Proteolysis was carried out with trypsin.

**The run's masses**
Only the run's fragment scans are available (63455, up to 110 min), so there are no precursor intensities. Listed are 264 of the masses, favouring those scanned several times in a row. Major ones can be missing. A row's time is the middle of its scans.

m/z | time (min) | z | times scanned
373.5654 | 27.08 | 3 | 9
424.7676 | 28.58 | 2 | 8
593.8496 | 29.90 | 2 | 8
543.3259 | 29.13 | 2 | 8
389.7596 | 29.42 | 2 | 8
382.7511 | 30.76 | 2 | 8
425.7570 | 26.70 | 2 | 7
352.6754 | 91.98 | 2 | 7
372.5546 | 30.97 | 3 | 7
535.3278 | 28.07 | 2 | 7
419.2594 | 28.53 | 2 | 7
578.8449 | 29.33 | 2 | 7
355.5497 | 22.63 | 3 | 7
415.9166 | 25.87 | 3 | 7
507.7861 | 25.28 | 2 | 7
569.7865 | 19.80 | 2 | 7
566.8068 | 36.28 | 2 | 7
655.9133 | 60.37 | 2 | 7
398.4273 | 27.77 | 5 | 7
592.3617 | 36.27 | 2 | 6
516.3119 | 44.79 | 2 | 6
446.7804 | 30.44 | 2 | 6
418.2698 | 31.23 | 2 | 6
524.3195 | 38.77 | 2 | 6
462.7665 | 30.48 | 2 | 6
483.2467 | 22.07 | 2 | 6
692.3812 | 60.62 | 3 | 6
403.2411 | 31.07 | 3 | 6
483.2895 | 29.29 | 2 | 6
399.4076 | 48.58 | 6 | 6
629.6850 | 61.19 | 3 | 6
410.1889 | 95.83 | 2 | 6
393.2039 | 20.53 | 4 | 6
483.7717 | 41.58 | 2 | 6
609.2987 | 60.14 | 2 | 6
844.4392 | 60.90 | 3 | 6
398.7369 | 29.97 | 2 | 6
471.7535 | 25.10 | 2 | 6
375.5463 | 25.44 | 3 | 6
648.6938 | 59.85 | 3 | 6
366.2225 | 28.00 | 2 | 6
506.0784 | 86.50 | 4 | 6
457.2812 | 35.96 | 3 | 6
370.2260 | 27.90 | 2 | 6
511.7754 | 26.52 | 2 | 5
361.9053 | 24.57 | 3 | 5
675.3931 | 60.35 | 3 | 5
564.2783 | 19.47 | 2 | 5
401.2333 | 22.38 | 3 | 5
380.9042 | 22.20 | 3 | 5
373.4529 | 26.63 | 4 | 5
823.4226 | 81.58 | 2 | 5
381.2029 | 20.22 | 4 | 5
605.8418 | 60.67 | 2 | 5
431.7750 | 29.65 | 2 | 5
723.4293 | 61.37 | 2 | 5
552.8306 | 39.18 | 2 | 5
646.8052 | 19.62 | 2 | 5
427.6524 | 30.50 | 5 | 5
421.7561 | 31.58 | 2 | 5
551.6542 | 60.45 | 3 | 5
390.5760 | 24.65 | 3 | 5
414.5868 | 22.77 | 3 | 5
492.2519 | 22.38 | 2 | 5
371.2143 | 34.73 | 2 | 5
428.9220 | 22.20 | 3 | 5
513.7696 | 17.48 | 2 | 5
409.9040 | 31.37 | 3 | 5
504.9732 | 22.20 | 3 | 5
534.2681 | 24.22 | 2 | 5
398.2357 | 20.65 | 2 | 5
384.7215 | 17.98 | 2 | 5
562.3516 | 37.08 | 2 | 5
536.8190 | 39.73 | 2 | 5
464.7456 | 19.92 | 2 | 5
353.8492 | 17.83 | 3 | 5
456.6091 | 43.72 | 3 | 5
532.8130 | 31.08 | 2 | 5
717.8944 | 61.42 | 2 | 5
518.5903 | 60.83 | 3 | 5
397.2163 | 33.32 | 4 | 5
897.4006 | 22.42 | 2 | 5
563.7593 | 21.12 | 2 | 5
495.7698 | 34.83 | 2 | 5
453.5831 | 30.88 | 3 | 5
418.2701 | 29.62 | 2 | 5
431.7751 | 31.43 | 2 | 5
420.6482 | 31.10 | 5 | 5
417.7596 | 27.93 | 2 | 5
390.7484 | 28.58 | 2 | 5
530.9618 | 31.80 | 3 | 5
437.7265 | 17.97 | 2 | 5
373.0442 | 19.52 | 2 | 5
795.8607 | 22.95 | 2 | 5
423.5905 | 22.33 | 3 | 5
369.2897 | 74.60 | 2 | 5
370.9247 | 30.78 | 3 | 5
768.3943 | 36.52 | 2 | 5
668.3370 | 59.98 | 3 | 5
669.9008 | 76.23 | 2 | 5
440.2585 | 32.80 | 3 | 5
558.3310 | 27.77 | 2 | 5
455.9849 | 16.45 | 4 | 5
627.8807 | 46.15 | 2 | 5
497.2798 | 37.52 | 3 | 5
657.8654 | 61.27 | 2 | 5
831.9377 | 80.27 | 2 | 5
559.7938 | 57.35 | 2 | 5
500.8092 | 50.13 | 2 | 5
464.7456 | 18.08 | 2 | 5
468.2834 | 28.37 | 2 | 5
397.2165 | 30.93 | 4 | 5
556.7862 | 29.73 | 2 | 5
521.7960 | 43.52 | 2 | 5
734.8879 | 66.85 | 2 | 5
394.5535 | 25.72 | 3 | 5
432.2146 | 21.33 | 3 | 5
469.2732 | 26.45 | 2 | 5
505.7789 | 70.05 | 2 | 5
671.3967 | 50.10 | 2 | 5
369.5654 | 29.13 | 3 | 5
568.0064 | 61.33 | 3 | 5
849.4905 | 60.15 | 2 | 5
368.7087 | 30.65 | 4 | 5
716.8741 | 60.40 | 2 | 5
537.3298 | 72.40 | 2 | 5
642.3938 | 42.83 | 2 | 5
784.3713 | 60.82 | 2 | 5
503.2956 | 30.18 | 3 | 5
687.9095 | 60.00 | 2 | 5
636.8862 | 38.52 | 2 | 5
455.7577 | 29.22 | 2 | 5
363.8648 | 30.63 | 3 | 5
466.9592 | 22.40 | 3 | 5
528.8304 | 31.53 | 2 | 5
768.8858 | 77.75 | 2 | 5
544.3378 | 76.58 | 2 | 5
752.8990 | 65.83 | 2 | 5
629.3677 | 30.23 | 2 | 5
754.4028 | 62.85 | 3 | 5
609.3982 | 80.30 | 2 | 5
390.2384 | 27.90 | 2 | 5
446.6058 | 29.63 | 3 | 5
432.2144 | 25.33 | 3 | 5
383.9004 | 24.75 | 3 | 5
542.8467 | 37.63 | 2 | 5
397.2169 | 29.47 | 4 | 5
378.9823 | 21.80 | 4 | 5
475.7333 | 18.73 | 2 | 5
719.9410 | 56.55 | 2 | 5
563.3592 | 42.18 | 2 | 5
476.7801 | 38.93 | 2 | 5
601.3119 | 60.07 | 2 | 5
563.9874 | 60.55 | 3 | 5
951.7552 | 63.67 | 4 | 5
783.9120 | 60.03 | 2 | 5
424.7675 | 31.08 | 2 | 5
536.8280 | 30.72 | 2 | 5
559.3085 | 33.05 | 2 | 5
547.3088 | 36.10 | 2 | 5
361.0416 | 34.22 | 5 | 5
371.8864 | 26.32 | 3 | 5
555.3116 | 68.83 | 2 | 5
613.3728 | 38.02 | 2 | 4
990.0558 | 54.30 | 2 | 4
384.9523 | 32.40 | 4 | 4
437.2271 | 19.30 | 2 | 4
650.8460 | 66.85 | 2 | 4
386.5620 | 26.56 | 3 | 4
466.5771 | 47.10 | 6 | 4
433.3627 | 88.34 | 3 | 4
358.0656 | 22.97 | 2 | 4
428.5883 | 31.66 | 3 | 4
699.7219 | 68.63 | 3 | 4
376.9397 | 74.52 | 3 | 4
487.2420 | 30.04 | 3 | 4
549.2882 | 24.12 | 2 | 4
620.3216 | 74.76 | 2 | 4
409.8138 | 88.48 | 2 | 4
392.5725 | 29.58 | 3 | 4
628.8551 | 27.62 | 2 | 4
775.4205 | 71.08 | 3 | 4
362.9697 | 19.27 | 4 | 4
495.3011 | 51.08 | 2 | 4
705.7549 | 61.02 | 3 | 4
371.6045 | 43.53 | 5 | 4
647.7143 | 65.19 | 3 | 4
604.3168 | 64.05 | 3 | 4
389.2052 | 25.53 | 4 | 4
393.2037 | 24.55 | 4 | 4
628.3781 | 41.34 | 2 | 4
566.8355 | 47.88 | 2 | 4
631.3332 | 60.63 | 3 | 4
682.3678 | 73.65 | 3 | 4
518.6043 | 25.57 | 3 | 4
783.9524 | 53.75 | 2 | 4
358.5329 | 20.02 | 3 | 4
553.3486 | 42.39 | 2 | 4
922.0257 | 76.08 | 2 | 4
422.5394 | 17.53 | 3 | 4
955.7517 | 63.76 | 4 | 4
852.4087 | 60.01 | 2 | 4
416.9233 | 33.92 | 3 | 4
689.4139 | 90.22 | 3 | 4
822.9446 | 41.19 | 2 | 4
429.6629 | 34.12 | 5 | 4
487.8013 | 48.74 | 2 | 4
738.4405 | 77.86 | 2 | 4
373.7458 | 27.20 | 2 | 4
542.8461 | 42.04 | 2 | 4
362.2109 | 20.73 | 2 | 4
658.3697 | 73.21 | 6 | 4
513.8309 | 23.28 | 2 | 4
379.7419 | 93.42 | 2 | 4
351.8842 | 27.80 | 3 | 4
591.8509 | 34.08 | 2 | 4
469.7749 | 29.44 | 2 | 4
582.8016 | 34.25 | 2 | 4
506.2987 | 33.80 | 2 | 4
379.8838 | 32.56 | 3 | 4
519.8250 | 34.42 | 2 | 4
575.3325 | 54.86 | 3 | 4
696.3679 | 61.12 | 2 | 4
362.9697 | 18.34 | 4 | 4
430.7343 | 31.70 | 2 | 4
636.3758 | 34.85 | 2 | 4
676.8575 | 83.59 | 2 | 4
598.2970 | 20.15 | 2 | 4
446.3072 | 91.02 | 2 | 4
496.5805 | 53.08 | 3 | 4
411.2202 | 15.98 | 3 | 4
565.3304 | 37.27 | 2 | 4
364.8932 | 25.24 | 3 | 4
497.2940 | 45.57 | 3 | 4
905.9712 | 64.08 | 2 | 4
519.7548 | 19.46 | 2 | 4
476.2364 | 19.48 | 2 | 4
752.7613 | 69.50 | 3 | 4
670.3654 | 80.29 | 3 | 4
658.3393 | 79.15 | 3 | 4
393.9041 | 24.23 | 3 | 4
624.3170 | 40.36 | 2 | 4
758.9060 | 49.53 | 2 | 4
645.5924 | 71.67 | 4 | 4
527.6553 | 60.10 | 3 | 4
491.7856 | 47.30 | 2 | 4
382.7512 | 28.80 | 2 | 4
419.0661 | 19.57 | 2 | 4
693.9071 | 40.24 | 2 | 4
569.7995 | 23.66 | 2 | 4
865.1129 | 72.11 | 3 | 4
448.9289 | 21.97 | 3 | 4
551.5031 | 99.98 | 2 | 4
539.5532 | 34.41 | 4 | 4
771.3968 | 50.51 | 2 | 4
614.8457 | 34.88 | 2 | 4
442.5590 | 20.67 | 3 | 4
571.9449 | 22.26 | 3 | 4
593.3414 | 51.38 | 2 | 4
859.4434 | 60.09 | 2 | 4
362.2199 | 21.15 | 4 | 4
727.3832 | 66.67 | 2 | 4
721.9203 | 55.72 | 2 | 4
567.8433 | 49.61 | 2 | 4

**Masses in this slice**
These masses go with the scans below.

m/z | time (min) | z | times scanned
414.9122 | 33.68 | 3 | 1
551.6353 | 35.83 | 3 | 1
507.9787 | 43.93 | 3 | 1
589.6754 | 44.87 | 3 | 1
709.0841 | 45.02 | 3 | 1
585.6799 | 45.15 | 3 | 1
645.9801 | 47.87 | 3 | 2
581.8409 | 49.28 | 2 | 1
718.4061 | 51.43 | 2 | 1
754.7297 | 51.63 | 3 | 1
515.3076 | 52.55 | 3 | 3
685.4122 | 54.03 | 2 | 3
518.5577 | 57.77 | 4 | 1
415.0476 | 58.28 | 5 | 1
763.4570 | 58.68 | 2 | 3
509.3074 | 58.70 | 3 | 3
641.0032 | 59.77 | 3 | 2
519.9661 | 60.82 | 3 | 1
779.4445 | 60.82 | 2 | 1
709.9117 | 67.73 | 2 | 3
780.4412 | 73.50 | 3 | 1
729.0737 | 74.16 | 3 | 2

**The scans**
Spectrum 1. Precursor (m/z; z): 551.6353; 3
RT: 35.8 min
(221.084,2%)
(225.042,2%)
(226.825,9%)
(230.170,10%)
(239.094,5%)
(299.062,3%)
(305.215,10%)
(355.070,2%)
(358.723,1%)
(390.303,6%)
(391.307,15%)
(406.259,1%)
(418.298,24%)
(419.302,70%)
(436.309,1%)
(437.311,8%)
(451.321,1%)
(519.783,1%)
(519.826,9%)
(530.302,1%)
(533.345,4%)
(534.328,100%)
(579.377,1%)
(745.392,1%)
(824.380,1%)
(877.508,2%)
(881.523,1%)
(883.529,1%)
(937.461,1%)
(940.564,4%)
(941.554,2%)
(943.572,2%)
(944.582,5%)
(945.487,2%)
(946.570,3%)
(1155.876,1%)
Ion assignments: 451.321 = y(1)+ | 579.377 = y(3)+ | 358.723 = y(4)++ | 824.380 = b(5)+ | 937.461 = b(6)+ | 530.302 = parent-CH4SO+++ | 305.215 = whole tag
Proposed peptides: {"[TMTpro]-GM[Oxidation]EEGLHGAK[TMTpro]": "90%"}

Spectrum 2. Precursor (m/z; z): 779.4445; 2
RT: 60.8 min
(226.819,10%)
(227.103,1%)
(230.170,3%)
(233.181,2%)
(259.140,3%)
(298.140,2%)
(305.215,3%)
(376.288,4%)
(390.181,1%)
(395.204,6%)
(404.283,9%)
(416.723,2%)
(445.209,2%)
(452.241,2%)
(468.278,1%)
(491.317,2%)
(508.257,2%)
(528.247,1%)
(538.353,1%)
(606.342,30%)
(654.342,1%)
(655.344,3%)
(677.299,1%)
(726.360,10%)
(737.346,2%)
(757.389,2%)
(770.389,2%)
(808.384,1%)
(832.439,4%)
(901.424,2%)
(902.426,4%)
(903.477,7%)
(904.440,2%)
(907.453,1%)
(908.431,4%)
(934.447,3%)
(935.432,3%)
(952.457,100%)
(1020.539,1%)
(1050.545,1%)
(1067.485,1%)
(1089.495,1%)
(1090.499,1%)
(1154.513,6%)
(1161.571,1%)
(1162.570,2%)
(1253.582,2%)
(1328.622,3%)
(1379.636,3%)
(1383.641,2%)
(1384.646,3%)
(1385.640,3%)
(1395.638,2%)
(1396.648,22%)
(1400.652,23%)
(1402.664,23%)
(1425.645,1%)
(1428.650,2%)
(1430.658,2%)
Ion assignments: 538.353 = y(2)+ | 737.346 = b(4)+ | 808.384 = b(5)+ | 907.453 = b(6)+ | 1020.539 = b(7)+ | 305.215 = whole tag
Proposed peptides: {"[TMTpro]-GEMDAVISK[TMTpro]": "90%"}

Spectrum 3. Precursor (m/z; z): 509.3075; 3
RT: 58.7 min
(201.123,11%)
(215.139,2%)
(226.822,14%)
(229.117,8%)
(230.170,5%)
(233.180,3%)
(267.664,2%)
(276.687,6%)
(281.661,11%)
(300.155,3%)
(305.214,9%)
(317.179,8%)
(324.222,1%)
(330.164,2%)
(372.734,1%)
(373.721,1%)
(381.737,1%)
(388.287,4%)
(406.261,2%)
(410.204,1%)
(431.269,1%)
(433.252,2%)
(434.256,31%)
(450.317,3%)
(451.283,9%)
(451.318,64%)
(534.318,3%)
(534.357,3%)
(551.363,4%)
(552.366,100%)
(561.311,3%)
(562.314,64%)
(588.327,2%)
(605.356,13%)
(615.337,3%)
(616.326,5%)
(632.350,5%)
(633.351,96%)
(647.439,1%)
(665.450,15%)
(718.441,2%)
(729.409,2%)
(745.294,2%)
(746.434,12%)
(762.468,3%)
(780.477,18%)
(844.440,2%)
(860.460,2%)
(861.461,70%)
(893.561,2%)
Ion assignments: 451.318 = y(1)+ | 552.366 = y(2)+ | 276.687 = y(2)++ | 665.450 = y(3)+ | 780.477 = y(4)+ | 893.561 = y(5)+ | 434.256 = b(1)+ | 562.314 = b(2)+ | 633.351 = b(3)+ | 746.434 = b(4)+ | 861.461 = b(5)+ | 534.357 = y(2)-H2O+ | 647.439 = y(3)-H2O+ | 324.222 = y(3)-H2O++ | 762.468 = y(4)-H2O+ | 381.737 = y(4)-H2O++ | 615.337 = b(3)-H2O+ | 616.326 = b(3)-NH3+ | 729.409 = b(4)-NH3+ | 844.440 = b(5)-NH3+ | 406.261 = a(1)+ | 534.318 = a(2)+ | 605.356 = a(3)+ | 718.441 = a(4)+ | 201.123 = int(LD-CO) | 215.139 = int(IT) | 229.117 = int(LD) | 300.155 = int(ALD) | 330.164 = int(DIT) | 305.214 = whole tag
Proposed peptides: {"[TMTpro]-EQALDITK[TMTpro]": "50%", "[TMTpro]-EQALDLTK[TMTpro]": "50%"}
These differ only by I and L, which have the same mass.

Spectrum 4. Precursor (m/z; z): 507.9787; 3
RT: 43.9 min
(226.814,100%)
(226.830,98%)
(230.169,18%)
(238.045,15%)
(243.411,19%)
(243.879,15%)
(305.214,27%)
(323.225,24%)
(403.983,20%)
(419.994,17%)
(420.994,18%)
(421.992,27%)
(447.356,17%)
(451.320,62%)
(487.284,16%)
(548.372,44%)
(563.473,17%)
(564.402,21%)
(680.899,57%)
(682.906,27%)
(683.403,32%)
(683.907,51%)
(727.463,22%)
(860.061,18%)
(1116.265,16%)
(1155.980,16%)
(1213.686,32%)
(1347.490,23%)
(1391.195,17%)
Ion assignments: none
Proposed peptides: not identified

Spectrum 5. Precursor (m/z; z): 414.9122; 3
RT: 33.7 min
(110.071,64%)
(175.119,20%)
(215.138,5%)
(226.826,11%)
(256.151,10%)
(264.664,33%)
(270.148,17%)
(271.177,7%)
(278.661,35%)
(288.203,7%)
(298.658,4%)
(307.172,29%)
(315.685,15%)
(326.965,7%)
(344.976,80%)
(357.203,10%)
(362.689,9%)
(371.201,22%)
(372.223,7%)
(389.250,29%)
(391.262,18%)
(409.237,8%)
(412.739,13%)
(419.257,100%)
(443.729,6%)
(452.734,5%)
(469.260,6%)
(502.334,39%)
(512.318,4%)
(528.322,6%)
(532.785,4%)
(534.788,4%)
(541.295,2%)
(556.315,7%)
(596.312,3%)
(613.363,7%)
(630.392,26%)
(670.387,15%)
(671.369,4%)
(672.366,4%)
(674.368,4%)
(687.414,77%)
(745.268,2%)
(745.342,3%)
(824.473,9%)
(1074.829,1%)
Ion assignments: 175.119 = y(1)+ | 288.203 = y(2)+ | 389.250 = y(3)+ | 502.334 = y(4)+ | 630.392 = y(5)+ | 687.414 = y(6)+ | 824.473 = y(7)+ | 412.739 = y(7)++ | 419.257 = b(1)+ | 556.315 = b(2)+ | 278.661 = b(2)++ | 307.172 = b(3)++ | 371.201 = b(4)++ | 271.177 = y(2)-NH3+ | 372.223 = y(3)-NH3+ | 613.363 = y(5)-NH3+ | 670.387 = y(6)-NH3+ | 270.148 = b(2)-NH3++ | 596.312 = b(3)-NH3+ | 298.658 = b(3)-NH3++ | 362.689 = b(4)-NH3++ | 469.260 = b(6)-H2O++ | 391.262 = a(1)+ | 528.322 = a(2)+ | 409.237 = parent-NH3+++ | 215.138 = int(IT) | 110.071 = Imm-H
Proposed peptides: {"[TMTpro]-NHGQITIR": "99%"}

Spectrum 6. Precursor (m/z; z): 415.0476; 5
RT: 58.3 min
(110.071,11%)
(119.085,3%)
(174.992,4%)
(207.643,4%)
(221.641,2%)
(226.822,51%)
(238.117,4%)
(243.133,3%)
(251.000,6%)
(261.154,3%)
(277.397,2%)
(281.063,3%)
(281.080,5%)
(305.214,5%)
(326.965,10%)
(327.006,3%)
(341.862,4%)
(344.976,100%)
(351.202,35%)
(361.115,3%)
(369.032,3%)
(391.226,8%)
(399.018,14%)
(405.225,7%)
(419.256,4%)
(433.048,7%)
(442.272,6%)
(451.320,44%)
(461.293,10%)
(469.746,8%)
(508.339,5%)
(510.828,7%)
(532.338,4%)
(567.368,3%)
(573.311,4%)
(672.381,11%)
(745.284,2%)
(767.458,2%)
Ion assignments: 451.320 = y(1)+ | 461.293 = y(5)++ | 510.828 = y(6)++ | 567.368 = y(7)++ | 442.272 = b(1)+ | 221.641 = b(1)++ | 573.311 = b(2)+ | 672.381 = b(3)+ | 405.225 = b(4)++ | 469.746 = b(5)++ | 110.071 = Imm-H | 305.214 = whole tag
Proposed peptides: {"[TMTpro]-HMVHELVSNLRK[TMTpro]": "99%"}

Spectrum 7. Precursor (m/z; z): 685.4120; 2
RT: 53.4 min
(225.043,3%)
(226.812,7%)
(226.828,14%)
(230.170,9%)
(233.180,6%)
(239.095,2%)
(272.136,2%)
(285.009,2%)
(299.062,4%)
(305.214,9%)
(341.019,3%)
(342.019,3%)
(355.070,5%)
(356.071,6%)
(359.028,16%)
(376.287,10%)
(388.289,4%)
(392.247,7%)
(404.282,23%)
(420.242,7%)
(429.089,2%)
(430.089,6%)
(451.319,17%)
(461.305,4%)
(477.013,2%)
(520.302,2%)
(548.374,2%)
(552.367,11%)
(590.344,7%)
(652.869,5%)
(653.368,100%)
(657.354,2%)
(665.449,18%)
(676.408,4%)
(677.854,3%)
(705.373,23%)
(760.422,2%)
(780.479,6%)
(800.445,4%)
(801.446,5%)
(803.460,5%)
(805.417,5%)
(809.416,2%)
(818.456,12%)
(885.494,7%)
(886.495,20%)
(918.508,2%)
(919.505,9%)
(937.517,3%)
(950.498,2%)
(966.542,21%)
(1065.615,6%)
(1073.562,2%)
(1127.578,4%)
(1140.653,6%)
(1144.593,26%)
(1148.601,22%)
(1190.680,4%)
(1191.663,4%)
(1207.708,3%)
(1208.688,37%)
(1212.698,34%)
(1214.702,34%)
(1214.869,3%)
Ion assignments: 451.319 = y(1)+ | 552.367 = y(2)+ | 665.449 = y(3)+ | 780.479 = y(4)+ | 966.542 = y(6)+ | 404.282 = b(1)+ | 461.305 = b(2)+ | 590.344 = b(3)+ | 705.373 = b(4)+ | 818.456 = b(5)+ | 919.505 = b(6)+ | 800.445 = b(5)-H2O+ | 376.287 = a(1)+ | 676.408 = parent-H2O++ | 305.214 = whole tag
Proposed peptides: {"[TMTpro]-VGEDLTK[TMTpro]": "99%"}

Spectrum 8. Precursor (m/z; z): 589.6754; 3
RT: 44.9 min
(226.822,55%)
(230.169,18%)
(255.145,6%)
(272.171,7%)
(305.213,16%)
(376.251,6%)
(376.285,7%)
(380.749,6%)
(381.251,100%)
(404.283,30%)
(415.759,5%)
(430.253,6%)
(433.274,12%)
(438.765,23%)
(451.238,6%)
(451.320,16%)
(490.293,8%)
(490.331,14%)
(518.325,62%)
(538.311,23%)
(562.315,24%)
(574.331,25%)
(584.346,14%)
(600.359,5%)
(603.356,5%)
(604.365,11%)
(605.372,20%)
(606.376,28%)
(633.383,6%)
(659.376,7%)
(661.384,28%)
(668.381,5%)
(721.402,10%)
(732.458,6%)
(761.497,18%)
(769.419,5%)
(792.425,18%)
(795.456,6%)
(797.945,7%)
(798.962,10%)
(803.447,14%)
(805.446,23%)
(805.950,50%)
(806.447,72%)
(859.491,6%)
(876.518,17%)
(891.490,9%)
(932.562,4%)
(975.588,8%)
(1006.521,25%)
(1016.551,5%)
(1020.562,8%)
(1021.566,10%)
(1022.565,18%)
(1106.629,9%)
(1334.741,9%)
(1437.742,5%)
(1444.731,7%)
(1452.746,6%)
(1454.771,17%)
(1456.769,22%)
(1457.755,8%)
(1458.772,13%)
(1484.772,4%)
Ion assignments: 272.171 = y(2)+ | 761.497 = y(4)+ | 381.251 = y(4)++ | 876.518 = y(5)+ | 438.765 = y(5)++ | 975.588 = y(6)+ | 1106.629 = y(7)+ | 603.356 = y(8)++ | 1334.741 = y(9)+ | 433.274 = b(1)+ | 562.315 = b(2)+ | 661.384 = b(3)+ | 792.425 = b(4)+ | 891.490 = b(5)+ | 1006.521 = b(6)+ | 255.145 = y(2)-NH3+ | 859.491 = y(5)-NH3+ | 430.253 = y(5)-NH3++ | 633.383 = a(3)+ | 305.213 = whole tag
Proposed peptides: {"[TMTpro]-QEVMVN[Deamidated]GK[TMTpro]PR": "99%"}

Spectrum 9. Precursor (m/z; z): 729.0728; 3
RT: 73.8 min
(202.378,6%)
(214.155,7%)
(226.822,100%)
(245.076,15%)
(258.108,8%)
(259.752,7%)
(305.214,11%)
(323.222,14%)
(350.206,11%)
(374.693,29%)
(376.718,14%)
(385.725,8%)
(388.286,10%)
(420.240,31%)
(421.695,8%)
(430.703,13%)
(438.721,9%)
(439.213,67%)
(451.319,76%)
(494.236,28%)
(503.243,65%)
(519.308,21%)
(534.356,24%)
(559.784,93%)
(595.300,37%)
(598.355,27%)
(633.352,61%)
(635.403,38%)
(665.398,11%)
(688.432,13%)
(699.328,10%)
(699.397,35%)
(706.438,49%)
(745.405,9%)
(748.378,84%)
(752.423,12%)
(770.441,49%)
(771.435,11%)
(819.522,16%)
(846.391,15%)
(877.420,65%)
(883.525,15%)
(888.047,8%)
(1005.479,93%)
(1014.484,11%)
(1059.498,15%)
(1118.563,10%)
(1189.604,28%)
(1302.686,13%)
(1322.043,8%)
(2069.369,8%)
Ion assignments: 451.319 = y(1)+ | 598.355 = y(2)+ | 699.397 = y(3)+ | 350.206 = y(3)++ | 770.441 = y(4)+ | 385.725 = y(4)++ | 883.525 = y(5)+ | 420.240 = b(1)+ | 519.308 = b(2)+ | 633.352 = b(3)+ | 748.378 = b(4)+ | 877.420 = b(5)+ | 1005.479 = b(6)+ | 1118.563 = b(7)+ | 1189.604 = b(8)+ | 1302.686 = b(9)+ | 534.356 = y(2)-CH4SO+ | 635.403 = y(3)-CH4SO+ | 706.438 = y(4)-CH4SO+ | 752.423 = y(4)-H2O+ | 376.718 = y(4)-H2O++ | 819.522 = y(5)-CH4SO+ | 245.076 = int(DE) | 258.108 = int(EQ) | 305.214 = whole tag
Proposed peptides: {"[TMTpro]-DVNDEQLALIATM[Oxidation]K[TMTpro]": "99%"}

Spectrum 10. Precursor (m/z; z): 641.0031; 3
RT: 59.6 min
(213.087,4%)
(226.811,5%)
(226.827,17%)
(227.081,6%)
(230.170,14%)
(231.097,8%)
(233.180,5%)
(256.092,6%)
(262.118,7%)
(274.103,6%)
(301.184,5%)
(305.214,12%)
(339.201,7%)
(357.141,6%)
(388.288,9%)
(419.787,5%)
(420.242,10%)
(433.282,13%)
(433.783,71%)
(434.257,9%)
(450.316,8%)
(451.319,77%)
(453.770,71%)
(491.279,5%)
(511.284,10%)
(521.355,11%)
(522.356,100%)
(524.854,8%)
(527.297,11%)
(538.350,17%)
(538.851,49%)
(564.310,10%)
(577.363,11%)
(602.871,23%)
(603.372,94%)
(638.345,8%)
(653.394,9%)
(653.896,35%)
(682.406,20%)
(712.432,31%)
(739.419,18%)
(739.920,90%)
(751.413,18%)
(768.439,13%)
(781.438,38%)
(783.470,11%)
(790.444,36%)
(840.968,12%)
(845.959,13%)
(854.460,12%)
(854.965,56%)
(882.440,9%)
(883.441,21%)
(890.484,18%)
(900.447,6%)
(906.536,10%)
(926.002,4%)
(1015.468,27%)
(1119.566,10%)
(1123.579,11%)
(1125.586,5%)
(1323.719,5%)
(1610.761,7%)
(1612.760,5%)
Ion assignments: 906.536 = y(5)+ | 453.770 = y(5)++ | 511.284 = y(6)++ | 420.242 = b(1)+ | 491.279 = b(2)+ | 638.345 = b(3)+ | 900.447 = b(5)+ | 1015.468 = b(6)+ | 1119.566 = y(7)-NH3+ | 882.440 = b(5)-H2O+ | 305.214 = whole tag
Proposed peptides: {"[TMTpro]-DAFFDDPK[TMTpro]SDR": "90%"}

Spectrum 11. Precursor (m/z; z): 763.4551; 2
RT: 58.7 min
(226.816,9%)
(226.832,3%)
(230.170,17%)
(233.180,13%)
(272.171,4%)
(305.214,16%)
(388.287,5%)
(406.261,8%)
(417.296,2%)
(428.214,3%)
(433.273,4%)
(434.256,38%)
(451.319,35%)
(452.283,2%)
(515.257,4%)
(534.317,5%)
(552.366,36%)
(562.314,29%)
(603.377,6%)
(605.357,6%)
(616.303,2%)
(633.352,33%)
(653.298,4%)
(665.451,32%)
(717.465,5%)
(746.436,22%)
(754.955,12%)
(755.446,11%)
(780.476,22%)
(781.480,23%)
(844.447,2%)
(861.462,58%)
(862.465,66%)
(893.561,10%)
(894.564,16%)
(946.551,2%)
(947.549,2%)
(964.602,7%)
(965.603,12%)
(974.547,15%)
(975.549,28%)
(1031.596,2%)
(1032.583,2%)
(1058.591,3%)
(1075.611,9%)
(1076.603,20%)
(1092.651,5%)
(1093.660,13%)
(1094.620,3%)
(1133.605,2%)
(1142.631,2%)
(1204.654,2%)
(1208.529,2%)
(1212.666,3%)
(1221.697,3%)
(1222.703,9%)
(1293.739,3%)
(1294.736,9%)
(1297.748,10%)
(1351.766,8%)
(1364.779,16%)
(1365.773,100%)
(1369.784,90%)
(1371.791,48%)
Ion assignments: 451.319 = y(1)+ | 552.366 = y(2)+ | 665.451 = y(3)+ | 780.476 = y(4)+ | 893.561 = y(5)+ | 964.602 = y(6)+ | 1092.651 = y(7)+ | 434.256 = b(1)+ | 562.314 = b(2)+ | 633.352 = b(3)+ | 746.436 = b(4)+ | 861.462 = b(5)+ | 974.547 = b(6)+ | 406.261 = a(1)+ | 534.317 = a(2)+ | 605.357 = a(3)+ | 946.551 = a(6)+ | 428.214 = int(QALD) | 305.214 = whole tag | 947.549 = a(6)+ isotope
Proposed peptides: {"[TMTpro]-EQALDITK[TMTpro]": "50%", "[TMTpro]-EQALDLTK[TMTpro]": "50%"}
These differ only by I and L, which have the same mass.

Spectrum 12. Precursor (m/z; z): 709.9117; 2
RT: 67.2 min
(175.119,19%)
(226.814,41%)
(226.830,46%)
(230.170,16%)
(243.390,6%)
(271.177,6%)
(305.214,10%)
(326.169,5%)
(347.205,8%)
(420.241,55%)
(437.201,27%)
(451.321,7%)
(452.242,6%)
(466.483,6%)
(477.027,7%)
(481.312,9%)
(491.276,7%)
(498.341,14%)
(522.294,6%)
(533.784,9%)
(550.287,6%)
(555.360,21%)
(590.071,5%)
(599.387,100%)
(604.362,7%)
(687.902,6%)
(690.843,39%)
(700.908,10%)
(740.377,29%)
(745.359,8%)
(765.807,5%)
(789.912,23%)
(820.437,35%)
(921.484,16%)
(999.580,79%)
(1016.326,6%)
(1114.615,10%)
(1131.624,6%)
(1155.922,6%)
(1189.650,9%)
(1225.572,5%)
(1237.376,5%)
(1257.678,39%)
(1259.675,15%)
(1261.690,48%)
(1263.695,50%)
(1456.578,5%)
Ion assignments: 175.119 = y(1)+ | 498.341 = y(4)+ | 599.387 = y(5)+ | 999.580 = y(9)+ | 420.241 = b(1)+ | 491.276 = b(2)+ | 604.362 = b(3)+ | 820.437 = b(5)+ | 921.484 = b(6)+ | 1131.624 = b(8)+ | 271.177 = y(2)-NH3+ | 481.312 = y(4)-NH3+ | 700.908 = parent-H2O++ | 305.214 = whole tag
Proposed peptides: {"[TMTpro]-N[Deamidated]AITDTPLLR": "99%"}

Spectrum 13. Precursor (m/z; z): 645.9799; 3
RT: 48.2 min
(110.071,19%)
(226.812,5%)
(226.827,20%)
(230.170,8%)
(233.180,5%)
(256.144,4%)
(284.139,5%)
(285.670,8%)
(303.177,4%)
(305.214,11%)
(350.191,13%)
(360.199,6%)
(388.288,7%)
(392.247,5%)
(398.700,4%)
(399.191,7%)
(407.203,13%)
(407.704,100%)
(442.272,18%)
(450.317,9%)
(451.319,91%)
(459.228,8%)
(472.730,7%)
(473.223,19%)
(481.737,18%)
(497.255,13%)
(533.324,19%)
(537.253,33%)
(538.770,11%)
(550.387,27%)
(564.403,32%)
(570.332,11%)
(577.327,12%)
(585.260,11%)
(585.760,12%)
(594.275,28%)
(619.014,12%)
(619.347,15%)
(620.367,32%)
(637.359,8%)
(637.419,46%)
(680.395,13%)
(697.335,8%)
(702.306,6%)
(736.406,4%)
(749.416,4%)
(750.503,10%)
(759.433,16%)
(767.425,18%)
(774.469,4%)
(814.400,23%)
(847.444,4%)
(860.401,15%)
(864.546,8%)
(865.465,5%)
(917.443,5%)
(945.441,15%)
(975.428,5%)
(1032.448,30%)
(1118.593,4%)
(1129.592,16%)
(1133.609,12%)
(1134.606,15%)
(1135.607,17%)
Ion assignments: 303.177 = y(2)+ | 360.199 = y(3)+ | 497.255 = y(4)+ | 697.335 = y(6)+ | 860.401 = y(7)+ | 975.428 = y(8)+ | 1032.448 = y(9)+ | 585.260 = y(10)++ | 702.306 = y(12)++ | 533.324 = b(2)+ | 680.395 = b(3)+ | 767.425 = b(4)+ | 538.770 = b(7)++ | 749.416 = b(4)-H2O+ | 110.071 = Imm-H | 305.214 = whole tag | 585.760 = y(10)++ isotope
Proposed peptides: {"[TMTpro]-LN[Deamidated]FSHGDYAEHGQR": "98%"}

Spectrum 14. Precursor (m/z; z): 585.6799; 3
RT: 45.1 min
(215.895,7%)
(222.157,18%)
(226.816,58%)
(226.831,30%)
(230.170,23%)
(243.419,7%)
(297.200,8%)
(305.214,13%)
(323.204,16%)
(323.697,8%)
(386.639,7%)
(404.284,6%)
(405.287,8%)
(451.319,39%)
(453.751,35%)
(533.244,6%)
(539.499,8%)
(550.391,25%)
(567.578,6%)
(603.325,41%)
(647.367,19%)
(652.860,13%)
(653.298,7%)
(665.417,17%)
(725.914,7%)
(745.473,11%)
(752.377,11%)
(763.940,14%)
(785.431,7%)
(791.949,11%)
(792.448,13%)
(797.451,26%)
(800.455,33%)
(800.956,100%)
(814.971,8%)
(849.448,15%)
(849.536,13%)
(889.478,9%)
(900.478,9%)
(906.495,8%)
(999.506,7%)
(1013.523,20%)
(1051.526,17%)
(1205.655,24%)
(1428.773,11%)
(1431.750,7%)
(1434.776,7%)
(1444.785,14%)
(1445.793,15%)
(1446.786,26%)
Ion assignments: 451.319 = y(1)+ | 550.391 = y(2)+ | 665.417 = y(3)+ | 849.536 = y(5)+ | 906.495 = b(5)+ | 453.751 = b(5)++ | 1205.655 = b(8)+ | 603.325 = b(8)++ | 652.860 = b(9)++ | 323.204 = b(3)-H2O++ | 323.697 = b(3)-NH3++ | 889.478 = b(5)-NH3+ | 305.214 = whole tag
Proposed peptides: {"[TMTpro]-TRTQDAIDVK[TMTpro]": "90%"}

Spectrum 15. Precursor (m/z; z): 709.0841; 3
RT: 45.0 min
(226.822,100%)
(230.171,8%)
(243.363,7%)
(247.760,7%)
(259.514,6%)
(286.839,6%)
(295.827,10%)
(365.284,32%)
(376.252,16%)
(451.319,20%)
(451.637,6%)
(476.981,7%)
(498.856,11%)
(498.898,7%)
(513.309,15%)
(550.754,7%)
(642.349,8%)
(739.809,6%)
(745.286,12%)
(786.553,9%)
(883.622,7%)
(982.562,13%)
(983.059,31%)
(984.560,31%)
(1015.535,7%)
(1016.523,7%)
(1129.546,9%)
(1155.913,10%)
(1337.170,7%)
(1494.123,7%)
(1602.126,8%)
Ion assignments: 451.319 = y(1)+ | 883.622 = y(2)+ | 498.856 = y(3)++ | 376.252 = b(1)+ | 513.309 = b(2)+ | 642.349 = b(3)+ | 1129.546 = b(8)+
Proposed peptides: {"[TMTpro]-AHEGESVDIK[TMTpro]K[TMTpro]": "99%"}

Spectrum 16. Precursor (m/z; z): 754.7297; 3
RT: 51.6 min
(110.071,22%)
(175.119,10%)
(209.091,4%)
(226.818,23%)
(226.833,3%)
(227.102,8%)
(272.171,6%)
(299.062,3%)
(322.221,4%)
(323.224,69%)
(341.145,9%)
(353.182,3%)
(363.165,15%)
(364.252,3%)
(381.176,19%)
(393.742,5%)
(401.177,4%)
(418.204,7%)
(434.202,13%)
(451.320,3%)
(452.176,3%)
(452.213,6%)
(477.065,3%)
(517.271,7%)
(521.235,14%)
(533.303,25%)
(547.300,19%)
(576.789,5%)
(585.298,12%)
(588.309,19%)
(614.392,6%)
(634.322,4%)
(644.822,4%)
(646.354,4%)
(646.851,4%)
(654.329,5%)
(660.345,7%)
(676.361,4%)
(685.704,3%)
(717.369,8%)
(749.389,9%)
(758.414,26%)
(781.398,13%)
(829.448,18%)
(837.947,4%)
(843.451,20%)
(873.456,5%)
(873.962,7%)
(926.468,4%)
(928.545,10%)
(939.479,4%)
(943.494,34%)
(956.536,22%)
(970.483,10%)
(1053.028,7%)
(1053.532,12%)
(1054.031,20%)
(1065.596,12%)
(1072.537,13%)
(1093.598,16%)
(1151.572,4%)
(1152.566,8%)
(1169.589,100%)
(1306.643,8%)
Ion assignments: 175.119 = y(1)+ | 418.204 = y(3)+ | 517.271 = y(4)+ | 588.309 = y(5)+ | 758.414 = y(7)+ | 829.448 = y(8)+ | 943.494 = y(9)+ | 1072.537 = y(10)+ | 1169.589 = y(11)+ | 585.298 = y(11)++ | 1306.643 = y(12)+ | 843.451 = b(6)+ | 956.536 = b(7)+ | 1093.598 = b(8)+ | 547.300 = b(8)++ | 660.345 = b(10)++ | 717.369 = b(11)++ | 781.398 = b(13)++ | 837.947 = b(14)++ | 873.456 = b(15)++ | 401.177 = y(3)-NH3+ | 926.468 = y(9)-NH3+ | 1151.572 = y(11)-H2O+ | 1152.566 = y(11)-NH3+ | 576.789 = y(11)-NH3++ | 644.822 = y(12)-H2O++ | 928.545 = a(7)+ | 1065.596 = a(8)+ | 209.091 = int(PE-H2O) | 227.102 = int(PE) | 341.145 = int(PEN) | 110.071 = Imm-H | 873.962 = b(15)++ isotope
Proposed peptides: {"[TMTpro]-Q[Ammonia-loss]PATASLHPENAGIAVNER": "65%"}

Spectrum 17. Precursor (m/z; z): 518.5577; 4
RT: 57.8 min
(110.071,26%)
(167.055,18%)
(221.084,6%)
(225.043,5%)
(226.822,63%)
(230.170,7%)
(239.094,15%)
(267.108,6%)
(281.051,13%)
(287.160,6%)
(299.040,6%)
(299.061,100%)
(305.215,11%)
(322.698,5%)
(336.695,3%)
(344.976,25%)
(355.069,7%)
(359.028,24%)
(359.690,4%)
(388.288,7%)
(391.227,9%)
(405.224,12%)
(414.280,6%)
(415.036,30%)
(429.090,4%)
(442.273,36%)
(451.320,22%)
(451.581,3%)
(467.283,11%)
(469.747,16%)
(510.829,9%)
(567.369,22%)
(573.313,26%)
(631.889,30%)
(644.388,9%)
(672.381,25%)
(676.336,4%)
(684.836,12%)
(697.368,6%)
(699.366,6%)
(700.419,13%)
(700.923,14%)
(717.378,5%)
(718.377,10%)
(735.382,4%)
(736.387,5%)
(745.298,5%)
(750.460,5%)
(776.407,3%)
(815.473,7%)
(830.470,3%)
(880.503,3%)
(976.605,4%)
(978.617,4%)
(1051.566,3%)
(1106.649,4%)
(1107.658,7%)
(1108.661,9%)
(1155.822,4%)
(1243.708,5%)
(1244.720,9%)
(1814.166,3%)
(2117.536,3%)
The same neutral mass as scan 6, at another charge. The peaks in common include scan 6's b(1)+, b(2)+, b(3)+, b(4)++, b(5)++, y(1)+, y(6)++ and y(7)++.
Ion assignments: 451.320 = y(1)+ | 510.829 = y(6)++ | 567.369 = y(7)++ | 631.889 = y(8)++ | 700.419 = y(9)++ | 467.283 = y(9)+++ | 815.473 = y(11)++ | 442.273 = b(1)+ | 573.313 = b(2)+ | 287.160 = b(2)++ | 672.381 = b(3)+ | 336.695 = b(3)++ | 405.224 = b(4)++ | 469.747 = b(5)++ | 1051.566 = b(6)+ | 414.280 = a(1)+ | 644.388 = a(3)+ | 110.071 = Imm-H | 305.215 = whole tag | 700.923 = y(9)++ isotope
Proposed peptides: {"[TMTpro]-HMVHELVSNLRK[TMTpro]": "99%"}

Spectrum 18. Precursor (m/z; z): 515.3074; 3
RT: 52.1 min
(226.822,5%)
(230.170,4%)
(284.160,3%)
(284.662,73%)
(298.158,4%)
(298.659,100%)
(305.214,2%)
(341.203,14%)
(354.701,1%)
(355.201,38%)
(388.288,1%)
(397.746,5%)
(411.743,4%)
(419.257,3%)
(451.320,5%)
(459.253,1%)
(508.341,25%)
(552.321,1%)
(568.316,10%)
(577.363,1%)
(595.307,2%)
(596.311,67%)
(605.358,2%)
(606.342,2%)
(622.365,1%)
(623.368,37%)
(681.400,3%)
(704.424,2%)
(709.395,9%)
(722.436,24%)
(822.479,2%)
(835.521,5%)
Ion assignments: none
Proposed peptides: none found

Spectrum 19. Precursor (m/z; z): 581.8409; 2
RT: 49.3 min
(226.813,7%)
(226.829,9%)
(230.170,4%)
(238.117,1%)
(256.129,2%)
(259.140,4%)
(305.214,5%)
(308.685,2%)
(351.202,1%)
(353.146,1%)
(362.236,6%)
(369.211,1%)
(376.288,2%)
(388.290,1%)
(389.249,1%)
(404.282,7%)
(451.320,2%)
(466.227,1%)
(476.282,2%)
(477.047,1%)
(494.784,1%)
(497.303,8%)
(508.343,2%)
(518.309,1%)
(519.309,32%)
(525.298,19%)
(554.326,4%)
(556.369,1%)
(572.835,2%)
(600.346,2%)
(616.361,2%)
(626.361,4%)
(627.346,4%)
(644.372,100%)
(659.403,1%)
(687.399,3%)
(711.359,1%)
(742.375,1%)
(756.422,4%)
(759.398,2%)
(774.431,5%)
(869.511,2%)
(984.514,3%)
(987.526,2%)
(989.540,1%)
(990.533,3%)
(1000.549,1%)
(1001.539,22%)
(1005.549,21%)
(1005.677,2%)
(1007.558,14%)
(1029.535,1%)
Ion assignments: 389.249 = y(3)+ | 476.282 = y(4)+ | 644.372 = y(6)+ | 759.398 = y(7)+ | 404.282 = b(1)+ | 519.309 = b(2)+ | 616.361 = b(3)+ | 687.399 = b(4)+ | 774.431 = b(5)+ | 259.140 = y(2)-NH3+ | 626.361 = y(6)-H2O+ | 627.346 = y(6)-NH3+ | 742.375 = y(7)-NH3+ | 756.422 = b(5)-H2O+ | 869.511 = b(6)-H2O+ | 376.288 = a(1)+ | 659.403 = a(4)+ | 572.835 = parent-H2O++ | 238.117 = int(PAS-H2O) | 256.129 = int(PAS) | 369.211 = int(PASI) | 305.214 = whole tag
Proposed peptides: {"[TMTpro]-VDPASITR": "98%"}

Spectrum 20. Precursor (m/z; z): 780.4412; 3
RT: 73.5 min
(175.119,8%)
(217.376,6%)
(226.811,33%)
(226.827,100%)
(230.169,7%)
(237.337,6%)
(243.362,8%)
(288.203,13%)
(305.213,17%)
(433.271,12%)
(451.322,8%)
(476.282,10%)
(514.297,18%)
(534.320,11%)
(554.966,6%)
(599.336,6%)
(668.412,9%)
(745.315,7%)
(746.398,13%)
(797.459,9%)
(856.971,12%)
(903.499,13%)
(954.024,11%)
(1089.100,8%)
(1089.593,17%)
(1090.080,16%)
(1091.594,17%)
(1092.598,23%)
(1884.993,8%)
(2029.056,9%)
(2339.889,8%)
Ion assignments: 175.119 = y(1)+ | 288.203 = y(2)+ | 514.297 = y(4)+ | 668.412 = y(8)++ | 797.459 = y(10)++ | 903.499 = y(12)++ | 954.024 = y(13)++ | 433.271 = b(1)+ | 534.320 = b(2)+ | 746.398 = b(4)+ | 856.971 = b(9)++ | 305.213 = whole tag
Proposed peptides: {"[TMTpro]-QTPDEEYLK[TMTpro]IPELR": "99%"}

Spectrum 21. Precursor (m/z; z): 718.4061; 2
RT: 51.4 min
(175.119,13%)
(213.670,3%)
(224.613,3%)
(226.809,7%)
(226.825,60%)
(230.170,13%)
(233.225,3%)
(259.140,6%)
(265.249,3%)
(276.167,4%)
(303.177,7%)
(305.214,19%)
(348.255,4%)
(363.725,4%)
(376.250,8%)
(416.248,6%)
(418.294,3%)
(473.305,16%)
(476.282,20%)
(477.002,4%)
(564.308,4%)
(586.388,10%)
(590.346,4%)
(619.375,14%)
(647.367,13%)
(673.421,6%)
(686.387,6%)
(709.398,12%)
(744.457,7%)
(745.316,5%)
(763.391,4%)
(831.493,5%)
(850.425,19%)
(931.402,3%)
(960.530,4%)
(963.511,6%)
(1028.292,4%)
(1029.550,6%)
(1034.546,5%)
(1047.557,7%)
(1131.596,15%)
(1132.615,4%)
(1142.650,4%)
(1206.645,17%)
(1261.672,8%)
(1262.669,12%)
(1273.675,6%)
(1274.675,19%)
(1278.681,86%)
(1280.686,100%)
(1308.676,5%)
Ion assignments: 175.119 = y(1)+ | 276.167 = y(2)+ | 476.282 = y(4)+ | 763.391 = y(7)+ | 850.425 = y(8)+ | 963.511 = y(9)+ | 1034.546 = y(10)+ | 473.305 = b(2)+ | 586.388 = b(3)+ | 673.421 = b(4)+ | 744.457 = b(5)+ | 831.493 = b(6)+ | 960.530 = b(7)+ | 1047.557 = b(8)+ | 259.140 = y(2)-NH3+ | 1029.550 = b(8)-H2O+ | 709.398 = parent-H2O++ | 305.214 = whole tag
Proposed peptides: {"[TMTpro]-PAISASESITR": "99%"}

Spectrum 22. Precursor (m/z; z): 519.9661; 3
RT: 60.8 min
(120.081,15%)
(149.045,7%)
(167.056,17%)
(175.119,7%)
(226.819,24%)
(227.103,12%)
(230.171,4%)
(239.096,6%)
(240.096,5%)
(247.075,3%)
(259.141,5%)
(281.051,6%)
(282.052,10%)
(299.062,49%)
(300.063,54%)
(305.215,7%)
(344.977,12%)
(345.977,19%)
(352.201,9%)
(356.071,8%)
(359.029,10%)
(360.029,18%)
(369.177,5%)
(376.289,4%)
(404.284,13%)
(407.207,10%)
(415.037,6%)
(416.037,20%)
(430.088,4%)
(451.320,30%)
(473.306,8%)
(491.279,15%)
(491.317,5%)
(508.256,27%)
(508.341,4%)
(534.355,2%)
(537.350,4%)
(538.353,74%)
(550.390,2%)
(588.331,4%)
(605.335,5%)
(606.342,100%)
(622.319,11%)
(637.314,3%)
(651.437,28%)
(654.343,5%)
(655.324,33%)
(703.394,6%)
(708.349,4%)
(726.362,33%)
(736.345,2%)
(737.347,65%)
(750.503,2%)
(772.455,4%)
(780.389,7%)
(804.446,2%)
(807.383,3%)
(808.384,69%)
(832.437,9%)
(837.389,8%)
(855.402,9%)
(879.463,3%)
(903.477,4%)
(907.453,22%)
Same neutral mass as scan 2, in a different charge state and at about the same time. Shared peaks include scan 2's b(4)+, b(5)+, b(6)+ and y(2)+.
Ion assignments: 451.320 = y(1)+ | 538.353 = y(2)+ | 651.437 = y(3)+ | 750.503 = y(4)+ | 491.279 = b(2)+ | 622.319 = b(3)+ | 737.347 = b(4)+ | 808.384 = b(5)+ | 907.453 = b(6)+ | 780.389 = a(5)+ | 879.463 = a(6)+ | 305.215 = whole tag
Proposed peptides: {"[TMTpro]-GEMDAVISK[TMTpro]": "99%"}

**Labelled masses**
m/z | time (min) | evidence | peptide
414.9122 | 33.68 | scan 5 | [TMTpro]-NHGQITIR
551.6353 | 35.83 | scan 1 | [TMTpro]-GM[Oxidation]EEGLHGAK[TMTpro]
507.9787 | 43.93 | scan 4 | unassigned
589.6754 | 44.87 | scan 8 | [TMTpro]-QEVMVN[Deamidated]GK[TMTpro]PR
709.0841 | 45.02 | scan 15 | [TMTpro]-AHEGESVDIK[TMTpro]K[TMTpro]
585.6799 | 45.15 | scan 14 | [TMTpro]-TRTQDAIDVK[TMTpro]
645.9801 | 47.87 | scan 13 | [TMTpro]-LN[Deamidated]FSHGDYAEHGQR
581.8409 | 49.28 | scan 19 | [TMTpro]-VDPASITR
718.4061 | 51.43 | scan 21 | [TMTpro]-PAISASESITR
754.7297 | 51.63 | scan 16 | [TMTpro]-Q[Ammonia-loss]PATASLHPENAGIAVNER (uncertain)
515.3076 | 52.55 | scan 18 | unassigned
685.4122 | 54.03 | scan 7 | [TMTpro]-VGEDLTK[TMTpro]
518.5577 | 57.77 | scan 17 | [TMTpro]-HMVHELVSNLRK[TMTpro]
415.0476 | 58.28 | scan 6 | [TMTpro]-HMVHELVSNLRK[TMTpro]
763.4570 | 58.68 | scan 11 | [TMTpro]-EQALDITK[TMTpro] (I or L uncertain)
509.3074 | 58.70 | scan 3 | [TMTpro]-EQALDITK[TMTpro] (I or L uncertain)
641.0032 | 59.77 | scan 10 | [TMTpro]-DAFFDDPK[TMTpro]SDR
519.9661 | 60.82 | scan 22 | [TMTpro]-GEMDAVISK[TMTpro]
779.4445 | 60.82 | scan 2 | [TMTpro]-GEMDAVISK[TMTpro]
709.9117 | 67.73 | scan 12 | [TMTpro]-N[Deamidated]AITDTPLLR
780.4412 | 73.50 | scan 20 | [TMTpro]-QTPDEEYLK[TMTpro]IPELR
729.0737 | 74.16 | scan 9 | [TMTpro]-DVNDEQLALIATM[Oxidation]K[TMTpro]